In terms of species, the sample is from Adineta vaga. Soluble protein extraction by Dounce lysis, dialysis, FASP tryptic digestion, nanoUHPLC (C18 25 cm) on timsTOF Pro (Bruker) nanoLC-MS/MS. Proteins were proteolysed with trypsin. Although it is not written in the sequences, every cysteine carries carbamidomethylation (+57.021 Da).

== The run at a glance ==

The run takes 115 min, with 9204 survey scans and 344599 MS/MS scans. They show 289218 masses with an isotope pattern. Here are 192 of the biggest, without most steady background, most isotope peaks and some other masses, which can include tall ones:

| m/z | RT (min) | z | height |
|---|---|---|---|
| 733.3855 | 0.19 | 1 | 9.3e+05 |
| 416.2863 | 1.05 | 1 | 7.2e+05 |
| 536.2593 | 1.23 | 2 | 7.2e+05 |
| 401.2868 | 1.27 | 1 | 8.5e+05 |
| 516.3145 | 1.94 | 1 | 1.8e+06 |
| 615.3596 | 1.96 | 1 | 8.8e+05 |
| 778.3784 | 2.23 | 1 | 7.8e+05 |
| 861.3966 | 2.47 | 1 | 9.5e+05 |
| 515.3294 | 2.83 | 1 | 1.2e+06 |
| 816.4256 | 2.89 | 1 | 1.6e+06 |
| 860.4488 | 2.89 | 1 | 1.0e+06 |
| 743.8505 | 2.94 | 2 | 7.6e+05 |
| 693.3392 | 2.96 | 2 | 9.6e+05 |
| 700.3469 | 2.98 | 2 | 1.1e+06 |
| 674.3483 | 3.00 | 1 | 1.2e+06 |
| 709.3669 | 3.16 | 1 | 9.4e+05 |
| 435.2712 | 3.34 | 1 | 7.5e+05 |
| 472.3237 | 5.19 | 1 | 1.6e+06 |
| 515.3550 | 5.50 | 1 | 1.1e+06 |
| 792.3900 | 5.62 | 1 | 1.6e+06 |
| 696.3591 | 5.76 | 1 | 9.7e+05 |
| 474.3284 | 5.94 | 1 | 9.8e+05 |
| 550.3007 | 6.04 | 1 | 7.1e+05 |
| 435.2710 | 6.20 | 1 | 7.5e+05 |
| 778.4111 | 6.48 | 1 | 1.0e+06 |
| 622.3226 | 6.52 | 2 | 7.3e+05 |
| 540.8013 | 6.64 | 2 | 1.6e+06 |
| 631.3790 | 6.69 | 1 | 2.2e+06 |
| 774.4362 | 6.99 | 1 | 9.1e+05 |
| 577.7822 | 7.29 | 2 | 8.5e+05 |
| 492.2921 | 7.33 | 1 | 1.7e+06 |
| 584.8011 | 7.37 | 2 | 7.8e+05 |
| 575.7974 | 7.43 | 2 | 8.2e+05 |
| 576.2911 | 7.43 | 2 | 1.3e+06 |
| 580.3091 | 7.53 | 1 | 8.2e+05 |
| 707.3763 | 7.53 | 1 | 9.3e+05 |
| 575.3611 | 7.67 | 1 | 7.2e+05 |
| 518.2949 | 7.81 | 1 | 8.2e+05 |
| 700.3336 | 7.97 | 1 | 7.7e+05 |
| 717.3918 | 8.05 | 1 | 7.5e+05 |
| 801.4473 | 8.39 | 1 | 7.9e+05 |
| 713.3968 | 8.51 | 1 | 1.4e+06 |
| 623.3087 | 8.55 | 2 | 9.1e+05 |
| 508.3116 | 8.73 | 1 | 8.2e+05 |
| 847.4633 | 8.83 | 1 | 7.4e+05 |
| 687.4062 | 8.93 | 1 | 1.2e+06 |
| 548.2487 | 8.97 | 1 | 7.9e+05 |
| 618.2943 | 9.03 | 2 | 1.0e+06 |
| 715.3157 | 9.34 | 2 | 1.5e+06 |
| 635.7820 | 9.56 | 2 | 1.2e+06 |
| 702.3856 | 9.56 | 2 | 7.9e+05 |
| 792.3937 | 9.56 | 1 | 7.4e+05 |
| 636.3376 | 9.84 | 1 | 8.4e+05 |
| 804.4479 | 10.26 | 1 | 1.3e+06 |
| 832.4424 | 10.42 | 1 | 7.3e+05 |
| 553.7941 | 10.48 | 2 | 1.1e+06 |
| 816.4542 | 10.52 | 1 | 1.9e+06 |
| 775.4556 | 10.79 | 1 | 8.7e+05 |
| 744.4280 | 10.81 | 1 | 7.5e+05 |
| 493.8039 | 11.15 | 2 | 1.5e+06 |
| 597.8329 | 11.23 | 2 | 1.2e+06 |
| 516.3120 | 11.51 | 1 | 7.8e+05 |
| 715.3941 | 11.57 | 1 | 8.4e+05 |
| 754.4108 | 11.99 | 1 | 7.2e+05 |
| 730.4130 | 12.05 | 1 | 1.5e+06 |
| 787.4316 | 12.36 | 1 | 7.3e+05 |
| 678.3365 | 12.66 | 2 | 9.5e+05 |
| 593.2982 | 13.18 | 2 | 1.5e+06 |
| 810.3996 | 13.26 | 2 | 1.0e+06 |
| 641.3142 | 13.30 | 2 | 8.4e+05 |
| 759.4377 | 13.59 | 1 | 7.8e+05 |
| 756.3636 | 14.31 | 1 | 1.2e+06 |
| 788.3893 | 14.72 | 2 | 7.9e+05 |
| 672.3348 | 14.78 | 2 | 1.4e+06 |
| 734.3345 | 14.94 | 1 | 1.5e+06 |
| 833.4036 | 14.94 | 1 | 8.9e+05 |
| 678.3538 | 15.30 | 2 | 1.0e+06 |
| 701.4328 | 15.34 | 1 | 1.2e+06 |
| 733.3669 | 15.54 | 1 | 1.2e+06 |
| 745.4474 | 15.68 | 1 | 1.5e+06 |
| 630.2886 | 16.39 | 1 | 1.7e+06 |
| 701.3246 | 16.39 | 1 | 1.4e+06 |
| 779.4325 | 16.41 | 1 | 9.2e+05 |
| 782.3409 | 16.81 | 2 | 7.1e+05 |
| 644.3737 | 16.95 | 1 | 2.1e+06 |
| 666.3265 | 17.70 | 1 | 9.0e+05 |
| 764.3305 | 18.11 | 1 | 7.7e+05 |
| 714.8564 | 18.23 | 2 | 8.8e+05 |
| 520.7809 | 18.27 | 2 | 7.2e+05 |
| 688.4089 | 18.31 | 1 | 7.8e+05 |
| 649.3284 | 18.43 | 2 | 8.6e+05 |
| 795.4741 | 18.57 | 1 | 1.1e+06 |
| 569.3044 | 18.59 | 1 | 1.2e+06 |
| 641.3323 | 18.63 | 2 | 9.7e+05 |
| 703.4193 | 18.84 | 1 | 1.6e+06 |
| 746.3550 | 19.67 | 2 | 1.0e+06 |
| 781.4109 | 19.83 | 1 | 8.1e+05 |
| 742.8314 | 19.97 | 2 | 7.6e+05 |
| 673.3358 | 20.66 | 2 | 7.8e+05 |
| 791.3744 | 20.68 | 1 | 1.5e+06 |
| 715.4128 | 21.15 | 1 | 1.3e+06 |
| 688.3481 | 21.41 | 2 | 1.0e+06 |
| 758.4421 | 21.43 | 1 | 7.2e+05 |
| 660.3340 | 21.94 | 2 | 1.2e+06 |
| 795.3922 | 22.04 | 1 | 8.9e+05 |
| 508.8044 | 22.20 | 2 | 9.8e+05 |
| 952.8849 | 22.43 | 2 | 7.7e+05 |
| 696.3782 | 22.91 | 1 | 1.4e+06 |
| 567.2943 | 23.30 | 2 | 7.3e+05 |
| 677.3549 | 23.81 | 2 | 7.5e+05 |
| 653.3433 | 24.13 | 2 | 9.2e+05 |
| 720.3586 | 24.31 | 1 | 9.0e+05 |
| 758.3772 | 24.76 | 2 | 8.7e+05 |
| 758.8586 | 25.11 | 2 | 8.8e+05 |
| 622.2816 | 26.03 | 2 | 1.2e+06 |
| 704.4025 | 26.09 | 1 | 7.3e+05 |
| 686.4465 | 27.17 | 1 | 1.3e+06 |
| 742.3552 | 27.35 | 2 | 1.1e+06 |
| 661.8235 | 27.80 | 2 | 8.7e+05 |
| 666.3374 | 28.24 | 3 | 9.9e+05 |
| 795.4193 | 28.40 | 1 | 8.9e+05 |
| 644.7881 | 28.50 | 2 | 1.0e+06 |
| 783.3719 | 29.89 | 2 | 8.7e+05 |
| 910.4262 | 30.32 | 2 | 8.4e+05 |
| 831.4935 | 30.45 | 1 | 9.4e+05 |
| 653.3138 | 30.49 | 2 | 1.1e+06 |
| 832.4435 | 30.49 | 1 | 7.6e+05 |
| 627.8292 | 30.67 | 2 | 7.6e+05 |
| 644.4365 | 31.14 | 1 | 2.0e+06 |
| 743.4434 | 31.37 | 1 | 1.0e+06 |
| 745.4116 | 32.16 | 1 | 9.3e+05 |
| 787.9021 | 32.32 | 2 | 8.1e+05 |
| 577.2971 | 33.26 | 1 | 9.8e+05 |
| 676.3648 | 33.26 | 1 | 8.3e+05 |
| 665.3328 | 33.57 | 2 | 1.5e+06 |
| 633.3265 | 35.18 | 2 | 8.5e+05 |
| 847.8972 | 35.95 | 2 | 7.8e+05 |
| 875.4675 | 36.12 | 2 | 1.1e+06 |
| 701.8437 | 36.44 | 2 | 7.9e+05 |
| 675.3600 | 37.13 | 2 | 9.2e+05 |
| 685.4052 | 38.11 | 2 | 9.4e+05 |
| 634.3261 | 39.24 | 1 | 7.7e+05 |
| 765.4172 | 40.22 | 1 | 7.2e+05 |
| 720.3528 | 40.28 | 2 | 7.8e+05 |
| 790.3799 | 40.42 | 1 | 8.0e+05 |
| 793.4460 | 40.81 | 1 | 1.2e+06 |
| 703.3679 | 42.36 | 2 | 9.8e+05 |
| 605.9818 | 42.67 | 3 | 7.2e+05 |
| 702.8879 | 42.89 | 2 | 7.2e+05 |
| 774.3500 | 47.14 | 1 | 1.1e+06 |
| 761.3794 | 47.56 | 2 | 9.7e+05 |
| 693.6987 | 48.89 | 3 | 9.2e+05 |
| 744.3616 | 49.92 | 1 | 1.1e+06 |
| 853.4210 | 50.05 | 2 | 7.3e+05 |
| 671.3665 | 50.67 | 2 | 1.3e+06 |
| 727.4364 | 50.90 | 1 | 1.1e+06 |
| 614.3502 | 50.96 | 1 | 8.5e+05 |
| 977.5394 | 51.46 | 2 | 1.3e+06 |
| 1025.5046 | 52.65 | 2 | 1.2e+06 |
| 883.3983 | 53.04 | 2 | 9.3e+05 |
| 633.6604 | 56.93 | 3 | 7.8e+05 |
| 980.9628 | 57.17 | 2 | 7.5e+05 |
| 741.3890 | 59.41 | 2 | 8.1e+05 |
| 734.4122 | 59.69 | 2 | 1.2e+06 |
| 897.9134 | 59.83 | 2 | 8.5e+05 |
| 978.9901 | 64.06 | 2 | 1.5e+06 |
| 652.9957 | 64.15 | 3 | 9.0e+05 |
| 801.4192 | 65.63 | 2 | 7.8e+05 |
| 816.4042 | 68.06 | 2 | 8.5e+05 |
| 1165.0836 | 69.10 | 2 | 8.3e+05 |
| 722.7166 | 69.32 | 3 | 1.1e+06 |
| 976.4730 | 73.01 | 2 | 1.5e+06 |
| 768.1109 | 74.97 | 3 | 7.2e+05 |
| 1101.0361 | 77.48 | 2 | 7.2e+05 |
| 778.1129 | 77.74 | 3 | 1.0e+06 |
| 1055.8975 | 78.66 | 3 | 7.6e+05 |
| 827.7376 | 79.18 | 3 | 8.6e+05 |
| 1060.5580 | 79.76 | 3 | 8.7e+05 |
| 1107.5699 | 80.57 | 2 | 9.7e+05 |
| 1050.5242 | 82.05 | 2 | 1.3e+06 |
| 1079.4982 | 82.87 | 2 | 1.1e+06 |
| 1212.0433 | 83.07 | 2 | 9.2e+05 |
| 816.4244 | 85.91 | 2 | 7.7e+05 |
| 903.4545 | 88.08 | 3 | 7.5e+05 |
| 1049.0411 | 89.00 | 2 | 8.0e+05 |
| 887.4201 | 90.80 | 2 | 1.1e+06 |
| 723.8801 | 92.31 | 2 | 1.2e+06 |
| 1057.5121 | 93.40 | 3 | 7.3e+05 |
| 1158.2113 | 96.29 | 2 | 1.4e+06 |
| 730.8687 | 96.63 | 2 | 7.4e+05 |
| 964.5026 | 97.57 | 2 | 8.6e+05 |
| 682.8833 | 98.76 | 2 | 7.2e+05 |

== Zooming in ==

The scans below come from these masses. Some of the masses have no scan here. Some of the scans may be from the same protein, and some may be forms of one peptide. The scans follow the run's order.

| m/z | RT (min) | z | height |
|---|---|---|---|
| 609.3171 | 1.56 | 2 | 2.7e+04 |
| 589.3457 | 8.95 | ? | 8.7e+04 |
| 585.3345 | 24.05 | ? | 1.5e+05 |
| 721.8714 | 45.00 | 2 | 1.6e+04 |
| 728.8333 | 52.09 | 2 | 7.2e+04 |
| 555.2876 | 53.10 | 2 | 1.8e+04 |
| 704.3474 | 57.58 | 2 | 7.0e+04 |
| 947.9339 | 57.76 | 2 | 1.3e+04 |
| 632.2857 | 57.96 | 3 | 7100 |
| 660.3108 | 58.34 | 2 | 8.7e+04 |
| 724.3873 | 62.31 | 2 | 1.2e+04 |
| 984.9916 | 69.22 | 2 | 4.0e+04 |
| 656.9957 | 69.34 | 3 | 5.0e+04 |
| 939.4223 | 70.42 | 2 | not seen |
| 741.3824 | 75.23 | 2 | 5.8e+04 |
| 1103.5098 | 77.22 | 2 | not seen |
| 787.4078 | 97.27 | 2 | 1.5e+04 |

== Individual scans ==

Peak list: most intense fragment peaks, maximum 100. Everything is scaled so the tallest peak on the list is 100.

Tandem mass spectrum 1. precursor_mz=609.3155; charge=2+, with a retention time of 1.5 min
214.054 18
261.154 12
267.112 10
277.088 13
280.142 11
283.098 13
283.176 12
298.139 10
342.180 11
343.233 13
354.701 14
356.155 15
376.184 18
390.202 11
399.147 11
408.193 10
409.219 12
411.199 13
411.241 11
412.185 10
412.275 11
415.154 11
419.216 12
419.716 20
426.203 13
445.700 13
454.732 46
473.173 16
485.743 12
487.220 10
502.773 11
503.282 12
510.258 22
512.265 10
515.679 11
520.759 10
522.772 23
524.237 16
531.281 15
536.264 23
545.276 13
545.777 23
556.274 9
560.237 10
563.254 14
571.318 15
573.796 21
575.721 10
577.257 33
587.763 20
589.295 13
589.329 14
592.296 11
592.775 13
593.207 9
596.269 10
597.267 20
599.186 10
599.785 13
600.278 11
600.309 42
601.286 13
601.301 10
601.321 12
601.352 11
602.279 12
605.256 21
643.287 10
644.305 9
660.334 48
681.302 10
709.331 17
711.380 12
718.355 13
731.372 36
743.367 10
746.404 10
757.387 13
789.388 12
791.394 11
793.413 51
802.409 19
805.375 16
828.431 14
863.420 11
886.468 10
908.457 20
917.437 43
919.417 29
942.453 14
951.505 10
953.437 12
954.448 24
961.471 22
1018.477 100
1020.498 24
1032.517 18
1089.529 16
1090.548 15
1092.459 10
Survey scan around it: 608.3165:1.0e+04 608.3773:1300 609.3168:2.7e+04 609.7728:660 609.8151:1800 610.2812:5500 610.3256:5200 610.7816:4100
Best hit: unidentified

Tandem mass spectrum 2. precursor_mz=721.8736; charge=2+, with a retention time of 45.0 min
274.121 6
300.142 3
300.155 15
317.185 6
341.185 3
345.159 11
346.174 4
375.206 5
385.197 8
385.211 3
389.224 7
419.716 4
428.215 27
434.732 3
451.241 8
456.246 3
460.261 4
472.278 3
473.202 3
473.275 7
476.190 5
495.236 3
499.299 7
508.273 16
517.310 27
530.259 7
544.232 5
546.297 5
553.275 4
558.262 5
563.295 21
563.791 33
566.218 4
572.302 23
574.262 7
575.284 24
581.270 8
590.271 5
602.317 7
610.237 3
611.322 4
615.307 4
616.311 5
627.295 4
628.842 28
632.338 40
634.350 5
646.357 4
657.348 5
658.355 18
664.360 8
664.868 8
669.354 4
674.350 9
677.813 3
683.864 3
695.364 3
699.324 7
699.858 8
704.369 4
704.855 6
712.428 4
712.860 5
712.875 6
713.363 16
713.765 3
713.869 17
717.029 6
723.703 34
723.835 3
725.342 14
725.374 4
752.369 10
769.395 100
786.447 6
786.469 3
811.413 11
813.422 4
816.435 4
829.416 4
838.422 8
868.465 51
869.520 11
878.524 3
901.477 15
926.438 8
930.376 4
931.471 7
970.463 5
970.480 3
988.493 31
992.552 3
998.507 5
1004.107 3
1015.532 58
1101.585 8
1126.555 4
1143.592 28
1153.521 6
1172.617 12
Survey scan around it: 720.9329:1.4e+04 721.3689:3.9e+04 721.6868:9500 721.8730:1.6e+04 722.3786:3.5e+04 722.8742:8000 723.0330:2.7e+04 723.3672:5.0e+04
Best hit: DAIQFVHDQTIR (confidence 99%)
Matched peaks:
mz,ion
300.155,b3
375.206,QFV internal
385.197,y6^2
428.215,b4
434.732,y7^2
499.299,y4-H2O
508.273,y8^2
517.310,y4
558.262,b5-NH3
563.295,y9-H2O^2
563.791,y9-NH3^2
572.302,y9^2
575.284,b5
615.307,y5-NH3
628.842,y10^2
632.338,y5
646.357,a6
664.360,y11^2
664.868,y11^2 isotope
674.350,b6
712.875,precursor-H2O^2
713.363,precursor-NH3^2
713.869,precursor-NH3^2 isotope
752.369,y6-NH3
769.395,y6
811.413,b7
868.465,y7
926.438,b8
998.507,y8-NH3
1015.532,y8
1126.555,y9-NH3
1143.592,y9

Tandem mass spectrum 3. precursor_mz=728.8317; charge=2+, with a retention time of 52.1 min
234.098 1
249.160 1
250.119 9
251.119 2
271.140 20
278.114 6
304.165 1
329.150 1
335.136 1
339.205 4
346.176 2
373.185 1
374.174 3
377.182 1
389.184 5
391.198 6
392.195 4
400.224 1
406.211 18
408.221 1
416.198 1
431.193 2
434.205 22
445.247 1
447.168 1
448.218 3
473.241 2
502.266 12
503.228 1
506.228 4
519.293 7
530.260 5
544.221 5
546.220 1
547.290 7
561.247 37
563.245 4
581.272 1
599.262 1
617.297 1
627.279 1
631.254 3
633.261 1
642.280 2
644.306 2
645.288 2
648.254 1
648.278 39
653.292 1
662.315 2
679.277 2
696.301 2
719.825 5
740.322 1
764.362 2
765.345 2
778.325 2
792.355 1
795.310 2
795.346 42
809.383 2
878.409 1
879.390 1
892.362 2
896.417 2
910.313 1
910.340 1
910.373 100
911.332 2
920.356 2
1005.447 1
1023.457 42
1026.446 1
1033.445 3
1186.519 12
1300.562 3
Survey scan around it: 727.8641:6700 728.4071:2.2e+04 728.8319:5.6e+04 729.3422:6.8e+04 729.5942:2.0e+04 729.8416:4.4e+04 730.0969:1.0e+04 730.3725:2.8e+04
Best hit: GVNYIDFSPCER (confidence 99%)
Matched peaks:
mz,ion
250.119,NY-CO internal
271.140,b3
278.114,NY internal
304.165,y2
377.182,VNY internal
391.198,NYI internal
406.211,a4
416.198,b4-H2O
434.205,b4
447.168,y3-NH3
503.228,y8-H2O^2
506.228,NYID internal
519.293,a5
530.260,b5-NH3
544.221,y4-NH3
547.290,b5
561.247,y4
631.254,y5-NH3
644.306,b6-H2O
645.288,b6-NH3
648.278,y5
662.315,b6
719.825,precursor-H2O^2
778.325,y6-NH3
792.355,b7-NH3
795.346,y6
809.383,b7
878.409,b8-H2O
879.390,b8-NH3
892.362,y7-H2O
896.417,b8
910.373,y7
1005.447,y8-H2O
1023.457,y8
1186.519,y9
1300.562,y10

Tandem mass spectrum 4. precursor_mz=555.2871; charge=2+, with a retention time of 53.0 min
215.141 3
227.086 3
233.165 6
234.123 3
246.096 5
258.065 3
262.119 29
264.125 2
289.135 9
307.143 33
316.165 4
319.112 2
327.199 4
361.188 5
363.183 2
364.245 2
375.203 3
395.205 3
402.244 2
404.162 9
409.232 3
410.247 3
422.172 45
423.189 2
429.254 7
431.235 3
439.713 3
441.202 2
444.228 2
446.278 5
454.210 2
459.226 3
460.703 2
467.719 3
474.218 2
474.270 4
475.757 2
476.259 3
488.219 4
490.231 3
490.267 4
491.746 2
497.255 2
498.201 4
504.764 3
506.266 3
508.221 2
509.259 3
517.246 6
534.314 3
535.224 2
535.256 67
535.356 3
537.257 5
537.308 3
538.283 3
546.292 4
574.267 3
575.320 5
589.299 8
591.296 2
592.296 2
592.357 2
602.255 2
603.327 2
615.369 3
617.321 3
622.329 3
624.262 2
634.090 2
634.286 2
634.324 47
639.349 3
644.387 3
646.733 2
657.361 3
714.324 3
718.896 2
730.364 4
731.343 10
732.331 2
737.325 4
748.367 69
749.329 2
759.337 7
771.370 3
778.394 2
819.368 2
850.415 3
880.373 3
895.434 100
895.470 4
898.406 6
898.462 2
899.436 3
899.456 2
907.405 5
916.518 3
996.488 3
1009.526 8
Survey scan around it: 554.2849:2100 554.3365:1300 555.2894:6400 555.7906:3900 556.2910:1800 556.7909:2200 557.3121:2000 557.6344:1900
Best hit: TLFNVIDCK (confidence 99%)
Matched peaks:
mz,ion
215.141,b2
234.123,FN-CO internal
262.119,FN internal
289.135,y2-H2O
307.143,y2
361.188,FNV internal
375.203,LFN internal
404.162,y3-H2O
422.172,y3
439.713,y7-NH3^2
459.226,b4-NH3
474.270,LFNV internal
488.219,VIDC internal
504.764,y8^2
517.246,y4-H2O
535.256,y4
575.320,b5
634.324,y5
730.364,y6-H2O
731.343,y6-NH3
748.367,y6
895.434,y7

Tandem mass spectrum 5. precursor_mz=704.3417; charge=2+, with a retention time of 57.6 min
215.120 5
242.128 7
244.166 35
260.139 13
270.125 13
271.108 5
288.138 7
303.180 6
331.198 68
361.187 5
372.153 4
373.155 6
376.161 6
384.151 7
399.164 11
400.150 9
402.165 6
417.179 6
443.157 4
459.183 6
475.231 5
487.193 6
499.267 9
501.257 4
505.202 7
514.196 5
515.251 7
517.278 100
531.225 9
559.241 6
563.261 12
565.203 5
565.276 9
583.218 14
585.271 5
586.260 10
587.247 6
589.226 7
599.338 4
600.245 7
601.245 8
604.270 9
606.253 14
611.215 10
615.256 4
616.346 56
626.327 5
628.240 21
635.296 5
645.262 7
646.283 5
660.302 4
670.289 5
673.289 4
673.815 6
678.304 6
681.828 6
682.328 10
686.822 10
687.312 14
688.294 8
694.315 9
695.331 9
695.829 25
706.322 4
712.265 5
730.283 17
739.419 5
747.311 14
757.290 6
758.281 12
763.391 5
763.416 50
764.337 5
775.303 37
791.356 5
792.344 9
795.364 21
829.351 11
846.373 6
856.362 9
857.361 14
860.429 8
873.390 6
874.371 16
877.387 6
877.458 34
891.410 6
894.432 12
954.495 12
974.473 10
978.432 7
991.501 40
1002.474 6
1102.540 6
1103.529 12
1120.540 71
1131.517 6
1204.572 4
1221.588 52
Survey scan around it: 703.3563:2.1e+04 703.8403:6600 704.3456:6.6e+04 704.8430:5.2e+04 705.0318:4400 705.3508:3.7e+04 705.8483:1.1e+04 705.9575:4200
Best hit: WTENNFVWSPK (confidence 99%)
Matched peaks:
mz,ion
244.166,y2
260.139,a2
270.125,b2-H2O
288.138,b2
331.198,y3
361.187,NFV internal
376.161,NNF internal
399.164,b3-H2O
417.179,b3
459.183,TENN internal
475.231,NNFV internal
499.267,y4-H2O
505.202,ENNF internal
514.196,b4-NH3
517.278,y4
531.225,b4
616.346,y5
628.240,b5-NH3
645.262,b5
695.331,precursor-H2O^2
695.829,precursor-NH3^2
763.416,y6
764.337,a6
775.303,b6-NH3
792.344,b6
860.429,y7-NH3
873.390,b7-H2O
874.371,b7-NH3
877.458,y7
891.410,b7
974.473,y8-NH3
991.501,y8
1102.540,y9-H2O
1103.529,y9-NH3
1120.540,y9
1204.572,y10-NH3
1221.588,y10
Probable second peptide in the scan: SGAADLVTEFDQR (2+), giving y2 303.180, b5 402.165, b6 515.251, y4 565.276, y5 694.315, y6 795.364, y7 894.432

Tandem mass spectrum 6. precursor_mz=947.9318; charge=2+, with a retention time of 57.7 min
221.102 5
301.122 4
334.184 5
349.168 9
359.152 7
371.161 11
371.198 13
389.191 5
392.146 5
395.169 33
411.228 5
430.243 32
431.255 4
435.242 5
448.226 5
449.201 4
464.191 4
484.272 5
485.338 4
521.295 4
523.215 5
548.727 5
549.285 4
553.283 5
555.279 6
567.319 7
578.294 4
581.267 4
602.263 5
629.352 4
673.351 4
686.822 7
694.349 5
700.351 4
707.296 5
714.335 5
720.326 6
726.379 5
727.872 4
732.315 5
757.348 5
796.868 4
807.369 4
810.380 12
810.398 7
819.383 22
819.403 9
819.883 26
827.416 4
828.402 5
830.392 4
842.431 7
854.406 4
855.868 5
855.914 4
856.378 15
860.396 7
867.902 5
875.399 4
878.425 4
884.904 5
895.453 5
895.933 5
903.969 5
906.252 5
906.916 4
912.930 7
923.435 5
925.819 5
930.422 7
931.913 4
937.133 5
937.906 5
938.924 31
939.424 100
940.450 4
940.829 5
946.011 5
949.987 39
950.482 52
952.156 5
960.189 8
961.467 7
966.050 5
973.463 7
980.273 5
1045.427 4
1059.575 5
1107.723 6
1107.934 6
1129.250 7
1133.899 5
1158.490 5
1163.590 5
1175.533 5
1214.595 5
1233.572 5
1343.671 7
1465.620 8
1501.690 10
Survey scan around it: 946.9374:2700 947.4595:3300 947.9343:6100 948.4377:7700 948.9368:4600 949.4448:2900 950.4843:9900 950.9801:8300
Best hit: QEHPDLSEVEWDPTGR (confidence 90%)
Matched peaks:
mz,ion
395.169,b3
430.243,y4
720.326,b6
807.369,b7
810.380,y14-H2O^2
819.383,y14^2
819.883,y14^2 isotope
860.396,y7
875.399,y15-NH3^2
938.924,precursor-H2O^2
939.424,precursor-NH3^2
1158.490,y10-NH3
1175.533,y10
1465.620,b12

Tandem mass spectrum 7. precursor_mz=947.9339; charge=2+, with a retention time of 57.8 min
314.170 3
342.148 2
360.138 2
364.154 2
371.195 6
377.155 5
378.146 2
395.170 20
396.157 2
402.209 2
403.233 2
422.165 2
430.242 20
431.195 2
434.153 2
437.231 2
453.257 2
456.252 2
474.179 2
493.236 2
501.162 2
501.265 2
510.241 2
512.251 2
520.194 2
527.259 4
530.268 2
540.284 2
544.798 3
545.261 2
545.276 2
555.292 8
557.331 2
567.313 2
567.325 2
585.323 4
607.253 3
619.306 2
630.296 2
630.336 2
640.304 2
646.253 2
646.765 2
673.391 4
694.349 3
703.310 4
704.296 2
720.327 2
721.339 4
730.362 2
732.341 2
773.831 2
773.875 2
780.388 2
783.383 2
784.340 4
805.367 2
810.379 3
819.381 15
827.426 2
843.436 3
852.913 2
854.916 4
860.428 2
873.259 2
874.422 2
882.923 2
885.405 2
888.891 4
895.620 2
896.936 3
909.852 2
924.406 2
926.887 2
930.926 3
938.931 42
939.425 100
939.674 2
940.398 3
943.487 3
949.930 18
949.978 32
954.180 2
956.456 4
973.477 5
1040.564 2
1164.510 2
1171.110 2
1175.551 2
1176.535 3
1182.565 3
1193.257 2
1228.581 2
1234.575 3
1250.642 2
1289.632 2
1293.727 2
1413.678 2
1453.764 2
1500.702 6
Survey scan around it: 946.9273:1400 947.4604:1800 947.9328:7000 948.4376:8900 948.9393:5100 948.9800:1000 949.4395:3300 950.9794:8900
The same precursor as scan 6 and at about the same time. The peaks in common include that scan's b3, b6, y4, y10 and y14^2.
Best hit: QEHPDLSEVEWDPTGR (confidence 90%)
Matched peaks:
mz,ion
377.155,b3-H2O
378.146,b3-NH3
395.170,b3
430.242,y4
527.259,y5-H2O
545.261,y5
607.253,b5
703.310,b6-NH3
720.327,b6
810.379,y14-H2O^2
819.381,y14^2
938.931,precursor-H2O^2
939.425,precursor-NH3^2
1164.510,b10
1175.551,y10
1500.702,y13

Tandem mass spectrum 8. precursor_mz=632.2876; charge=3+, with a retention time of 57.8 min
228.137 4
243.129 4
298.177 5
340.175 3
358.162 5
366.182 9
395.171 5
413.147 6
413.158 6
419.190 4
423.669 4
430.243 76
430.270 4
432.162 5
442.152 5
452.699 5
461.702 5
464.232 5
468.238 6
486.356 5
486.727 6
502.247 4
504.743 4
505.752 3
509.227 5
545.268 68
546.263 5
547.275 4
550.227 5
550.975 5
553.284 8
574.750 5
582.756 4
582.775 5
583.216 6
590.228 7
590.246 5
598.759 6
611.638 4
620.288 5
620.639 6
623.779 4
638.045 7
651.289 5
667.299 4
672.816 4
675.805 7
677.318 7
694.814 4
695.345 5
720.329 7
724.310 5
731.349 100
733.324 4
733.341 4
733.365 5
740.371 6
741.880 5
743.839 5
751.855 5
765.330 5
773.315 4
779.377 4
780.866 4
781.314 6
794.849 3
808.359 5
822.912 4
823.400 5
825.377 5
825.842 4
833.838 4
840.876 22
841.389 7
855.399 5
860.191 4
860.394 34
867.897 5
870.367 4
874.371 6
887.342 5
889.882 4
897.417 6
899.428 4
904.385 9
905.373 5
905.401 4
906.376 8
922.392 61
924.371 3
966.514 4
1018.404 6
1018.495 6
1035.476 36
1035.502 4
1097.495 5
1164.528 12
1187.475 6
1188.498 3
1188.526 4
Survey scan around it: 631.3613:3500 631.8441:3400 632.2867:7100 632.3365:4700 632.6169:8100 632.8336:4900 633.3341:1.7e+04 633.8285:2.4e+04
Same neutral mass as scan 6, in a different charge state and at about the same time. Shared peaks include scan 6's b3, b6, y4 and y7.
Best hit: QEHPDLSEVEWDPTGR (confidence 90%)
Matched peaks:
mz,ion
358.162,EVE internal
366.182,y6^2
395.171,b3
430.243,y4
509.227,b9-H2O^2
545.268,y5
582.756,b10^2
590.228,b5-NH3
667.299,b11-NH3^2
675.805,b11^2
720.329,b6
724.310,b12-H2O^2
731.349,y6
733.324,b12^2
773.315,b13-NH3^2
860.394,y7
1035.476,b9
1164.528,b10

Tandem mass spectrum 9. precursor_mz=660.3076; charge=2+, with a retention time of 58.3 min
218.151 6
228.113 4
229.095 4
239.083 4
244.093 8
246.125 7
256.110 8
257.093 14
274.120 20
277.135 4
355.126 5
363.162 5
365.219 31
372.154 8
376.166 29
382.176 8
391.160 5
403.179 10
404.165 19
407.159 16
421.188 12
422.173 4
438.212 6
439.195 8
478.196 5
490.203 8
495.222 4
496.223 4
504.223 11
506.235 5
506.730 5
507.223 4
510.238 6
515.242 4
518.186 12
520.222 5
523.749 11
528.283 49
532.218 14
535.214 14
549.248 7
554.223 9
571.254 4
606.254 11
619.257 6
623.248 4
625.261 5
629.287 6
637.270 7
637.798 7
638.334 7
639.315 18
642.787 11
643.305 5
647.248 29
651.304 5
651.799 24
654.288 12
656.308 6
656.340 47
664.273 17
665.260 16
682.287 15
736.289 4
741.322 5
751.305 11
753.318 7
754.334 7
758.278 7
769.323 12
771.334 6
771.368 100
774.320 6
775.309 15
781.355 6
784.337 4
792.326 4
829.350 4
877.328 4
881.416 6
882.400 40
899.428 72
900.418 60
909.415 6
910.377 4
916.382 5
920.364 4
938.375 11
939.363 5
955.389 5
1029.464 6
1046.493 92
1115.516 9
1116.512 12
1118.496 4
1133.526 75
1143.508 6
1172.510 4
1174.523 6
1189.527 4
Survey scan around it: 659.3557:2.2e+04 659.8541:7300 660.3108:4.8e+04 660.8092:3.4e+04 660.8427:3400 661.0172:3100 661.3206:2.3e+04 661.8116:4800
Best hit: WSFQDQYFAK (confidence 99%)
Matched peaks:
mz,ion
218.151,y2
244.093,QD internal
246.125,a2
256.110,b2-H2O
274.120,b2
365.219,y3
372.154,QDQ internal
382.176,YFA internal
391.160,FQD internal
403.179,b3-H2O
407.159,DQY internal
421.188,b3
439.195,QYF internal
478.196,SFQD internal
510.238,QYFA internal
515.242,y8-NH3^2
523.749,y8^2
528.283,y4
532.218,b4-NH3
535.214,QDQY internal
549.248,b4
554.223,DQYF internal
639.315,y5-NH3
647.248,b5-NH3
651.304,precursor-H2O^2
651.799,precursor-NH3^2
656.340,y5
664.273,b5
754.334,y6-NH3
771.368,y6
774.320,b6-H2O
775.309,b6-NH3
792.326,b6
881.416,y7-H2O
882.400,y7-NH3
899.428,y7
938.375,b7-NH3
955.389,b7
1029.464,y8-NH3
1046.493,y8
1115.516,y9-H2O
1116.512,y9-NH3
1133.526,y9

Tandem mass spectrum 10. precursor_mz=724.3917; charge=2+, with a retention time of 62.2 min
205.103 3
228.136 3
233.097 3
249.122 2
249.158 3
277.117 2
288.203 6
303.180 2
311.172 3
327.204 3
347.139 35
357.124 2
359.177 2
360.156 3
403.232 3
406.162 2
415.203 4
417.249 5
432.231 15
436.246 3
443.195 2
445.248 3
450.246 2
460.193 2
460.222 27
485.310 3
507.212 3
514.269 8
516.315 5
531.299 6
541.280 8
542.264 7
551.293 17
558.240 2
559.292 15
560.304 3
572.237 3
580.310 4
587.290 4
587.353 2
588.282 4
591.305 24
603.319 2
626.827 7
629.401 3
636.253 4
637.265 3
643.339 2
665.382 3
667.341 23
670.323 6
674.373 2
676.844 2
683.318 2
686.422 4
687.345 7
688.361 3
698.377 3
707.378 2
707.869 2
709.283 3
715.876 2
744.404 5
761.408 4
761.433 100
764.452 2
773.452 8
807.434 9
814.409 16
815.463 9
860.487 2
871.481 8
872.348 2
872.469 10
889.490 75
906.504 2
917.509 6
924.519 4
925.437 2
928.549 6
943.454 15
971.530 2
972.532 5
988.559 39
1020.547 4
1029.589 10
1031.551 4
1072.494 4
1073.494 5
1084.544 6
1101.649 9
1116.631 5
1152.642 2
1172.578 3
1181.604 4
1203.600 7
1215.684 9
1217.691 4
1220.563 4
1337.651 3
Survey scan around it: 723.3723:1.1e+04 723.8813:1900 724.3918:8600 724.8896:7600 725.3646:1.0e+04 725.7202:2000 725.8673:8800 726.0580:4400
Best hit: TMNLVQPITFQR (confidence 99%)
Matched peaks:
mz,ion
205.103,a2
228.136,NL internal
233.097,b2
249.122,TF internal
303.180,y2
327.204,NLV internal
347.139,b3
359.177,MNL internal
432.231,a4
436.246,y7-H2O^2
443.195,b4-NH3
445.248,y7^2
450.246,y3
460.222,b4
531.299,a5
541.280,b5-H2O
542.264,b5-NH3
551.293,y4
559.292,b5
670.323,b6-NH3
687.345,b6
715.876,precursor-NH3^2
744.404,y6-NH3
761.433,y6
871.481,y7-H2O
872.469,y7-NH3
889.490,y7
971.530,y8-NH3
988.559,y8
1101.649,y9
1215.684,y10

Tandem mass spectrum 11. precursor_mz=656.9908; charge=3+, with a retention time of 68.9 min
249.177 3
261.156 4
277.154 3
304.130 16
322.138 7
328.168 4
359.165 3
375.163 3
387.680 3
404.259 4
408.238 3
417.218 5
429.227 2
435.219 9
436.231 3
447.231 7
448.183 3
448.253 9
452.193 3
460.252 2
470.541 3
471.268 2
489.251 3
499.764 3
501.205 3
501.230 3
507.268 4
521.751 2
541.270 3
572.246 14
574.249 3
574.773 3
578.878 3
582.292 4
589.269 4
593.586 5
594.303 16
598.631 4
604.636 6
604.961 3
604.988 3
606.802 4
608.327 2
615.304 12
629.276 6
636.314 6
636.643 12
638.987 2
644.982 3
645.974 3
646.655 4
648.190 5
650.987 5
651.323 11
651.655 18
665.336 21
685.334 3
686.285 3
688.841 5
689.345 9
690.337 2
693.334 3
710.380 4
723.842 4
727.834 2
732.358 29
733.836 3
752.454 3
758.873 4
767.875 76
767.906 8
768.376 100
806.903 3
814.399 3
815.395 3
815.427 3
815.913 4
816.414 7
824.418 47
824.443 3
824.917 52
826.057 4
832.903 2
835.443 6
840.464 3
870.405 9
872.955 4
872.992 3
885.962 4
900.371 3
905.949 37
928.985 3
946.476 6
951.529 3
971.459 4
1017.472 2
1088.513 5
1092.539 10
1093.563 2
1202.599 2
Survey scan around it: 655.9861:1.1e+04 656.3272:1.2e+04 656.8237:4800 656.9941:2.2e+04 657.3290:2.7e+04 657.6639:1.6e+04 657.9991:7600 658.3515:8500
Best hit: GTYLASFHEQGIAFWGGK (confidence 99%)
Matched peaks:
mz,ion
261.156,y3
277.154,YL internal
304.130,b3-H2O
322.138,b3
417.218,b4-H2O
435.219,b4
447.231,y4
501.205,SFHE internal
594.303,y5
606.802,y11-NH3^2
615.304,y11^2
650.987,precursor-H2O^3
651.323,precursor-NH3^3
651.655,precursor-NH3^3 isotope
665.336,y6
688.841,y12^2
689.345,y12^2 isotope
723.842,y13-NH3^2
732.358,y13^2
758.873,y14-H2O^2
767.875,y14^2
768.376,y14^2 isotope
815.913,y15-NH3^2
816.414,y15-NH3^2 isotope
824.418,y15^2
824.917,y15^2 isotope
835.443,y8
905.949,y16^2
946.476,y9-NH3
1092.539,y10

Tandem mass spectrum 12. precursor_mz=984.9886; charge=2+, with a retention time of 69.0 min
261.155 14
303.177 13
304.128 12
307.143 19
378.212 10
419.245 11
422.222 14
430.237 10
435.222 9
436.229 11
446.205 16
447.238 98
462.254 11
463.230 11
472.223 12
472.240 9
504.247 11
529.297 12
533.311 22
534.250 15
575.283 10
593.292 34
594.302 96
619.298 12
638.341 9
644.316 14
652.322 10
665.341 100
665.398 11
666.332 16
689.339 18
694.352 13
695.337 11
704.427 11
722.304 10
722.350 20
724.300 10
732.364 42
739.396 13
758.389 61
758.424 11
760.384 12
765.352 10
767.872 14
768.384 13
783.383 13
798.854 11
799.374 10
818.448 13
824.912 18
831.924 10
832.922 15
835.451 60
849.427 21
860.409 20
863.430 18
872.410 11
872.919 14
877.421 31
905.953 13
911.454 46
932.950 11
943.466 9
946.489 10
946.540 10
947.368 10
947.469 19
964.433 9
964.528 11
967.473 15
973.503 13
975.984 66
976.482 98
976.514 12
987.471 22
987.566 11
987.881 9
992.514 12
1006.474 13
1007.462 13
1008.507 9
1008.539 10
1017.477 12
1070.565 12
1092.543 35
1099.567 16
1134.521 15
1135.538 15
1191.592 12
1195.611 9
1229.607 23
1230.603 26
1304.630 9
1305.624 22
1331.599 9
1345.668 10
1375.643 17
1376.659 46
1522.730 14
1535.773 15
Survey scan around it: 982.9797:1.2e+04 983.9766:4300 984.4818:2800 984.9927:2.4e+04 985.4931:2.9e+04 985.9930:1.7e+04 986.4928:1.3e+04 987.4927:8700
The same neutral mass as scan 11, in a different charge state and at about the same time. Shared peaks include scan 11's y4, y5, y6, y8, y10, y13^2, y14^2 and y16^2.
Best hit: GTYLASFHEQGIAFWGGK (confidence 99%)
Matched peaks:
mz,ion
261.155,y3
304.128,b3-H2O
435.222,b4
447.238,y4
575.283,b6-H2O
593.292,b6
594.302,y5
644.316,b12-NH3^2
665.341,y6
722.350,b7-H2O
732.364,y13^2
767.872,y14^2
835.451,y8
849.427,a8
877.421,b8
905.953,y16^2
946.489,y9-NH3
947.469,y17-H2O^2
975.984,precursor-H2O^2
976.482,precursor-NH3^2
1006.474,b9
1092.543,y10
1134.521,b10
1229.607,y11
1230.603,y11 isotope
1304.630,b12
1375.643,b13
1376.659,y12
1522.730,b14
Probable second peptide in the scan: FPGGSYDDAIKDGILLCK (2+), giving y2 307.143, b5 446.205, y4 533.311, y7 818.448, y8 946.540

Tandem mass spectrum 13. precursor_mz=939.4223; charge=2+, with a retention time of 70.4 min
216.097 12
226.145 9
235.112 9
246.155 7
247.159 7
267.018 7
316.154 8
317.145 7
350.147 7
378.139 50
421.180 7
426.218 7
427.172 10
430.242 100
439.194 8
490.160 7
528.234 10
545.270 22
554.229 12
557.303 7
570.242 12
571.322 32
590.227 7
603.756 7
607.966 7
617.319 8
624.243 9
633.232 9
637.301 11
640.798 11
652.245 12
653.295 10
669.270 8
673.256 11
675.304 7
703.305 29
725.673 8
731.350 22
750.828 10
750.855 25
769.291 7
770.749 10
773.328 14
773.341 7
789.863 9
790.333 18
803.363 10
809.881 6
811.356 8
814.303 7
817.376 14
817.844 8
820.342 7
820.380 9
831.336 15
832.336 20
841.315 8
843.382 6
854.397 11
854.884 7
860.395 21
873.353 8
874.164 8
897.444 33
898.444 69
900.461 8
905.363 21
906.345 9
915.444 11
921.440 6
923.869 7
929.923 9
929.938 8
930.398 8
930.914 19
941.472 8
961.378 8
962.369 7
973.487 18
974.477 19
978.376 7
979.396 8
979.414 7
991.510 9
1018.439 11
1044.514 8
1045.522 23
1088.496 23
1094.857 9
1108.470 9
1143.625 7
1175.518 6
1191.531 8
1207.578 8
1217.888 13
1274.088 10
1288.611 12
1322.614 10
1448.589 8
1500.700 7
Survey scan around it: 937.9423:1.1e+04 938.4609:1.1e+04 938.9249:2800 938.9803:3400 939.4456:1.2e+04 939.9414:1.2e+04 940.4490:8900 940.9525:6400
Compared with scan 8, this peptide measures about 17.01 Da lighter. Shared peaks include that scan's y4, y5, y6 and y7. Moved by the same mass: that scan's b6 to 703.305.
Best hit: (-17.03)-QEHPDLSEVEWDPTGR (confidence 99%)
Matched peaks:
mz,ion
350.147,a3
378.139,b3
430.242,y4
528.234,y5-NH3
545.270,y5
590.227,b5
703.305,b6
731.350,y6
750.855,y13^2
773.328,b13^2
790.333,b7
860.395,y7
930.398,precursor-H2O^2
930.914,precursor-NH3^2
1018.439,b9
1088.496,y9
1175.518,y10
1288.611,y11
1448.589,b12
1500.700,y13

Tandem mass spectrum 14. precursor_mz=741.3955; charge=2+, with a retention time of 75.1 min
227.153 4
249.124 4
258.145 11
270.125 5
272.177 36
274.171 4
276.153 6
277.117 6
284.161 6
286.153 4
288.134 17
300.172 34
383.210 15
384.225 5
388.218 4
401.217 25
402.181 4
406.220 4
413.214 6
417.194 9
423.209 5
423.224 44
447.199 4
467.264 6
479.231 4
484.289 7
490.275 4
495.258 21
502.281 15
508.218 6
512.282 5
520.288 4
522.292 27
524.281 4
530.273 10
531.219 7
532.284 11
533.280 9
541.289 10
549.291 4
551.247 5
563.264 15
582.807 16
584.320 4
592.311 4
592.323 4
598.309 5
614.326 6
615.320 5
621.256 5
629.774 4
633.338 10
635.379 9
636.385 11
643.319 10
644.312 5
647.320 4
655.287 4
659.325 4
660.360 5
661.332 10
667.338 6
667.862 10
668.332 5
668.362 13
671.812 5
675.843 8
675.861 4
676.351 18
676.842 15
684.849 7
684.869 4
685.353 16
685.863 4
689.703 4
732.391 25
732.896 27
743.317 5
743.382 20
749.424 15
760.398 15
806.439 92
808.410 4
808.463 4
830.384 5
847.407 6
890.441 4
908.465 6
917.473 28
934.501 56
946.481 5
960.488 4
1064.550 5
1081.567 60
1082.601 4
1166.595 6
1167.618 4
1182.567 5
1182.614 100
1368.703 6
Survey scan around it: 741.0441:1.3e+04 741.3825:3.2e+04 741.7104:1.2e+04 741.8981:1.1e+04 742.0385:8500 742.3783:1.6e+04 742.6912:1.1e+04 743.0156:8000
Best hit: IWTFQGNLVFEK (confidence 99%)
Matched peaks:
mz,ion
249.124,TF internal
258.145,y2-H2O
270.125,WT-H2O internal
272.177,a2
276.153,y2
277.117,FE internal
288.134,WT internal
300.172,b2
383.210,b3-H2O
384.225,GNLV internal
401.217,b3
413.214,QGNL internal
423.224,y3
447.199,FQGN internal
522.292,y4
530.273,b4-H2O
532.284,y9-H2O^2
541.289,y9^2
563.264,WTFQ internal
582.807,y10-H2O^2
635.379,y5
659.325,b5-NH3
675.843,y11-H2O^2
676.351,b5
684.849,y11^2
732.391,precursor-H2O^2
732.896,precursor-H2O^2 isotope
749.424,y6
806.439,y7
830.384,b7-NH3
847.407,b7
917.473,y8-NH3
934.501,y8
960.488,b8
1064.550,y9-NH3
1081.567,y9
1182.614,y10
1368.703,y11

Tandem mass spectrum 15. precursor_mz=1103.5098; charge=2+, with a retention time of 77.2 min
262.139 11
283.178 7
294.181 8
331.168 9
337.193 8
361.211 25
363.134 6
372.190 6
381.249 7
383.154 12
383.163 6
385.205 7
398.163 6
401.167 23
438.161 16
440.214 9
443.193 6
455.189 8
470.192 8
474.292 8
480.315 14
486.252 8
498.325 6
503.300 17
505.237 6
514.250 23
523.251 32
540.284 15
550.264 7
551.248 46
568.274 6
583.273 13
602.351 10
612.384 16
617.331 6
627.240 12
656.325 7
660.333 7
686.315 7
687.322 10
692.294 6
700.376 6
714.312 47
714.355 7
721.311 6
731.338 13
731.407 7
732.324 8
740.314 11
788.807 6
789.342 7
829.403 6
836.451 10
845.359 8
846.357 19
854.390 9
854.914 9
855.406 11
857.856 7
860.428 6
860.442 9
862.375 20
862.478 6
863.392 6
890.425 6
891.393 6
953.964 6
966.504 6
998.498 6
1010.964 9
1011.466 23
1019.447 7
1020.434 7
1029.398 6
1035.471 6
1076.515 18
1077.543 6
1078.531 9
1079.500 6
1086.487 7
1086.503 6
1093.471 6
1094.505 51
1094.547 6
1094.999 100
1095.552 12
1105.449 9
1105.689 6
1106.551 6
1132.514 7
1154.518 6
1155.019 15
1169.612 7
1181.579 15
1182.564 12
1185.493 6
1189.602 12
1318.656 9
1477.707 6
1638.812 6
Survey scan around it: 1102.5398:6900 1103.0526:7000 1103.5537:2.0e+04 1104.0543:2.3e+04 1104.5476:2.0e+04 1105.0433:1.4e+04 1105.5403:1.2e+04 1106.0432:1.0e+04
Best hit: QGPDGIYMYDTESFQLVDK (confidence 99%)
Matched peaks:
mz,ion
262.139,y2
361.211,y3
398.163,b4
438.161,b5-NH3
455.189,b5
474.292,y4
550.264,b6-H2O
551.248,b6-NH3
568.274,b6
602.351,y5
714.312,b7-NH3
731.338,b7
731.407,y6-H2O
836.451,y7
845.359,b8-NH3
862.375,b8
1010.964,y17^2
1094.505,precursor-H2O^2
1094.999,precursor-NH3^2
1181.579,y10

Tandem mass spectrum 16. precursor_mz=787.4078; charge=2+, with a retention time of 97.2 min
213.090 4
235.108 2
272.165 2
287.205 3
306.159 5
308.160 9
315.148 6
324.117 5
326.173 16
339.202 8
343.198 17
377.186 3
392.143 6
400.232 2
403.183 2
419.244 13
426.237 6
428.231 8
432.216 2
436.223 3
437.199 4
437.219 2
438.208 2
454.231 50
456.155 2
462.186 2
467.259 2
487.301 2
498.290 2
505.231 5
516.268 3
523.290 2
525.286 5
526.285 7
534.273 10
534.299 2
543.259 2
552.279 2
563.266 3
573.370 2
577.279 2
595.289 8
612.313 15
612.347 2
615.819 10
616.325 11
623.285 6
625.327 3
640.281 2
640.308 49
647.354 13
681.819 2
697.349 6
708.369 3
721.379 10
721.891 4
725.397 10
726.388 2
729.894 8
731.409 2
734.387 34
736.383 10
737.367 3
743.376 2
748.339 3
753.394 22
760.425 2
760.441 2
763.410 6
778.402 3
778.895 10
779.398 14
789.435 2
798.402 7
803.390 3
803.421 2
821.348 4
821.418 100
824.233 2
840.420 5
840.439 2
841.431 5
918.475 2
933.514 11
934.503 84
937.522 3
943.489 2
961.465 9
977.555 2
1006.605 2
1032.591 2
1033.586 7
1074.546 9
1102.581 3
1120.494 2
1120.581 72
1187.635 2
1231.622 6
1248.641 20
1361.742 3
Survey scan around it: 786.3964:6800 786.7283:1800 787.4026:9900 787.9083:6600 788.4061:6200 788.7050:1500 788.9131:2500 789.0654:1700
Best hit: DPLQWISSLDLMR (confidence 99%)
Matched peaks:
mz,ion
213.090,b2
306.159,y2
308.160,b3-H2O
315.148,QW internal
326.173,b3
339.202,PLQ internal
403.183,SSLD internal
419.244,y3
426.237,a4
428.231,LQW internal
436.223,b4-H2O
437.199,b4-NH3
454.231,b4
525.286,PLQW internal
534.273,y4
552.279,y9-NH3^2
612.313,a5
615.819,y10-H2O^2
616.325,y10-H2O^2 isotope
623.285,b5-NH3
640.308,b5
647.354,y5
721.379,y12-NH3^2
725.397,a6
729.894,y12^2
734.387,y6
753.394,b6
778.402,precursor-H2O^2
778.895,precursor-NH3^2
779.398,precursor-NH3^2 isotope
821.418,y7
840.420,b7
934.503,y8
1102.581,y9-H2O
1120.581,y9
1231.622,y10-NH3
1248.641,y10

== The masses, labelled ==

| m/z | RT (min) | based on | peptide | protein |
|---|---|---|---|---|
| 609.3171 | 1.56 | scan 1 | unknown | - |
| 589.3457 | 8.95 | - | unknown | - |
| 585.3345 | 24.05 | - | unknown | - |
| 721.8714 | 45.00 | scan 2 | DAIQFVHDQTIR | Metallo-beta-lactamase domain-containing protein (A0A814XM13) |
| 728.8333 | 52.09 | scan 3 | GVNYIDFSPCER | Eukaryotic translation initiation factor 3 subunit B (A0A814B572) |
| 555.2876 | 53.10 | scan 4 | TLFNVIDCK | a variant or close relative of Eukaryotic translation initiation factor 3 subunit B (A0A814B572) |
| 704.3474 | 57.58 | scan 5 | WTENNFVWSPK | Eukaryotic translation initiation factor 3 subunit B (A0A814B572) |
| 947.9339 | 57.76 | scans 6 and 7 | QEHPDLSEVEWDPTGR | a variant or close relative of Eukaryotic translation initiation factor 3 subunit B (A0A814B572) |
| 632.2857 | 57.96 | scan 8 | QEHPDLSEVEWDPTGR | a variant or close relative of Eukaryotic translation initiation factor 3 subunit B (A0A814B572) |
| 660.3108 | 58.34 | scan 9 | WSFQDQYFAK | Eukaryotic translation initiation factor 3 subunit B (A0A814B572) |
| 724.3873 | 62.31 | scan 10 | TMNLVQPITFQR | Metallo-beta-lactamase domain-containing protein (A0A814XM13) |
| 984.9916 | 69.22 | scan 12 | GTYLASFHEQGIAFWGGK | Eukaryotic translation initiation factor 3 subunit B (A0A814B572) |
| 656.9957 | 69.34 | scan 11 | GTYLASFHEQGIAFWGGK | Eukaryotic translation initiation factor 3 subunit B (A0A814B572) |
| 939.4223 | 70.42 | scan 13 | (-17.03)-QEHPDLSEVEWDPTGR | a variant or close relative of Eukaryotic translation initiation factor 3 subunit B (A0A814B572) |
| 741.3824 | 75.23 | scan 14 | IWTFQGNLVFEK | a variant or close relative of Eukaryotic translation initiation factor 3 subunit B (A0A814B572) |
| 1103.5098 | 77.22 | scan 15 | QGPDGIYMYDTESFQLVDK | Eukaryotic translation initiation factor 3 subunit B (A0A814B572) |
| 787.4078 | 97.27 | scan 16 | DPLQWISSLDLMR | Metallo-beta-lactamase domain-containing protein (A0A814XM13) |

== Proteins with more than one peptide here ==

- Scans 2, 10 and 16: 3 peptides of Metallo-beta-lactamase domain-containing protein (BJG266_LOCUS27858, A0A814XM13, Adineta steineri). These scans cover residues 109-120, 221-233 and 263-274 of its 555 residues.
- Scans 3, 4, 5, 6, 7, 8, 9, 11, 12, 13, 14 and 15: 8 peptides of Eukaryotic translation initiation factor 3 subunit B (IZO911_LOCUS8281, A0A814B572, Adineta steineri) or of its close relatives.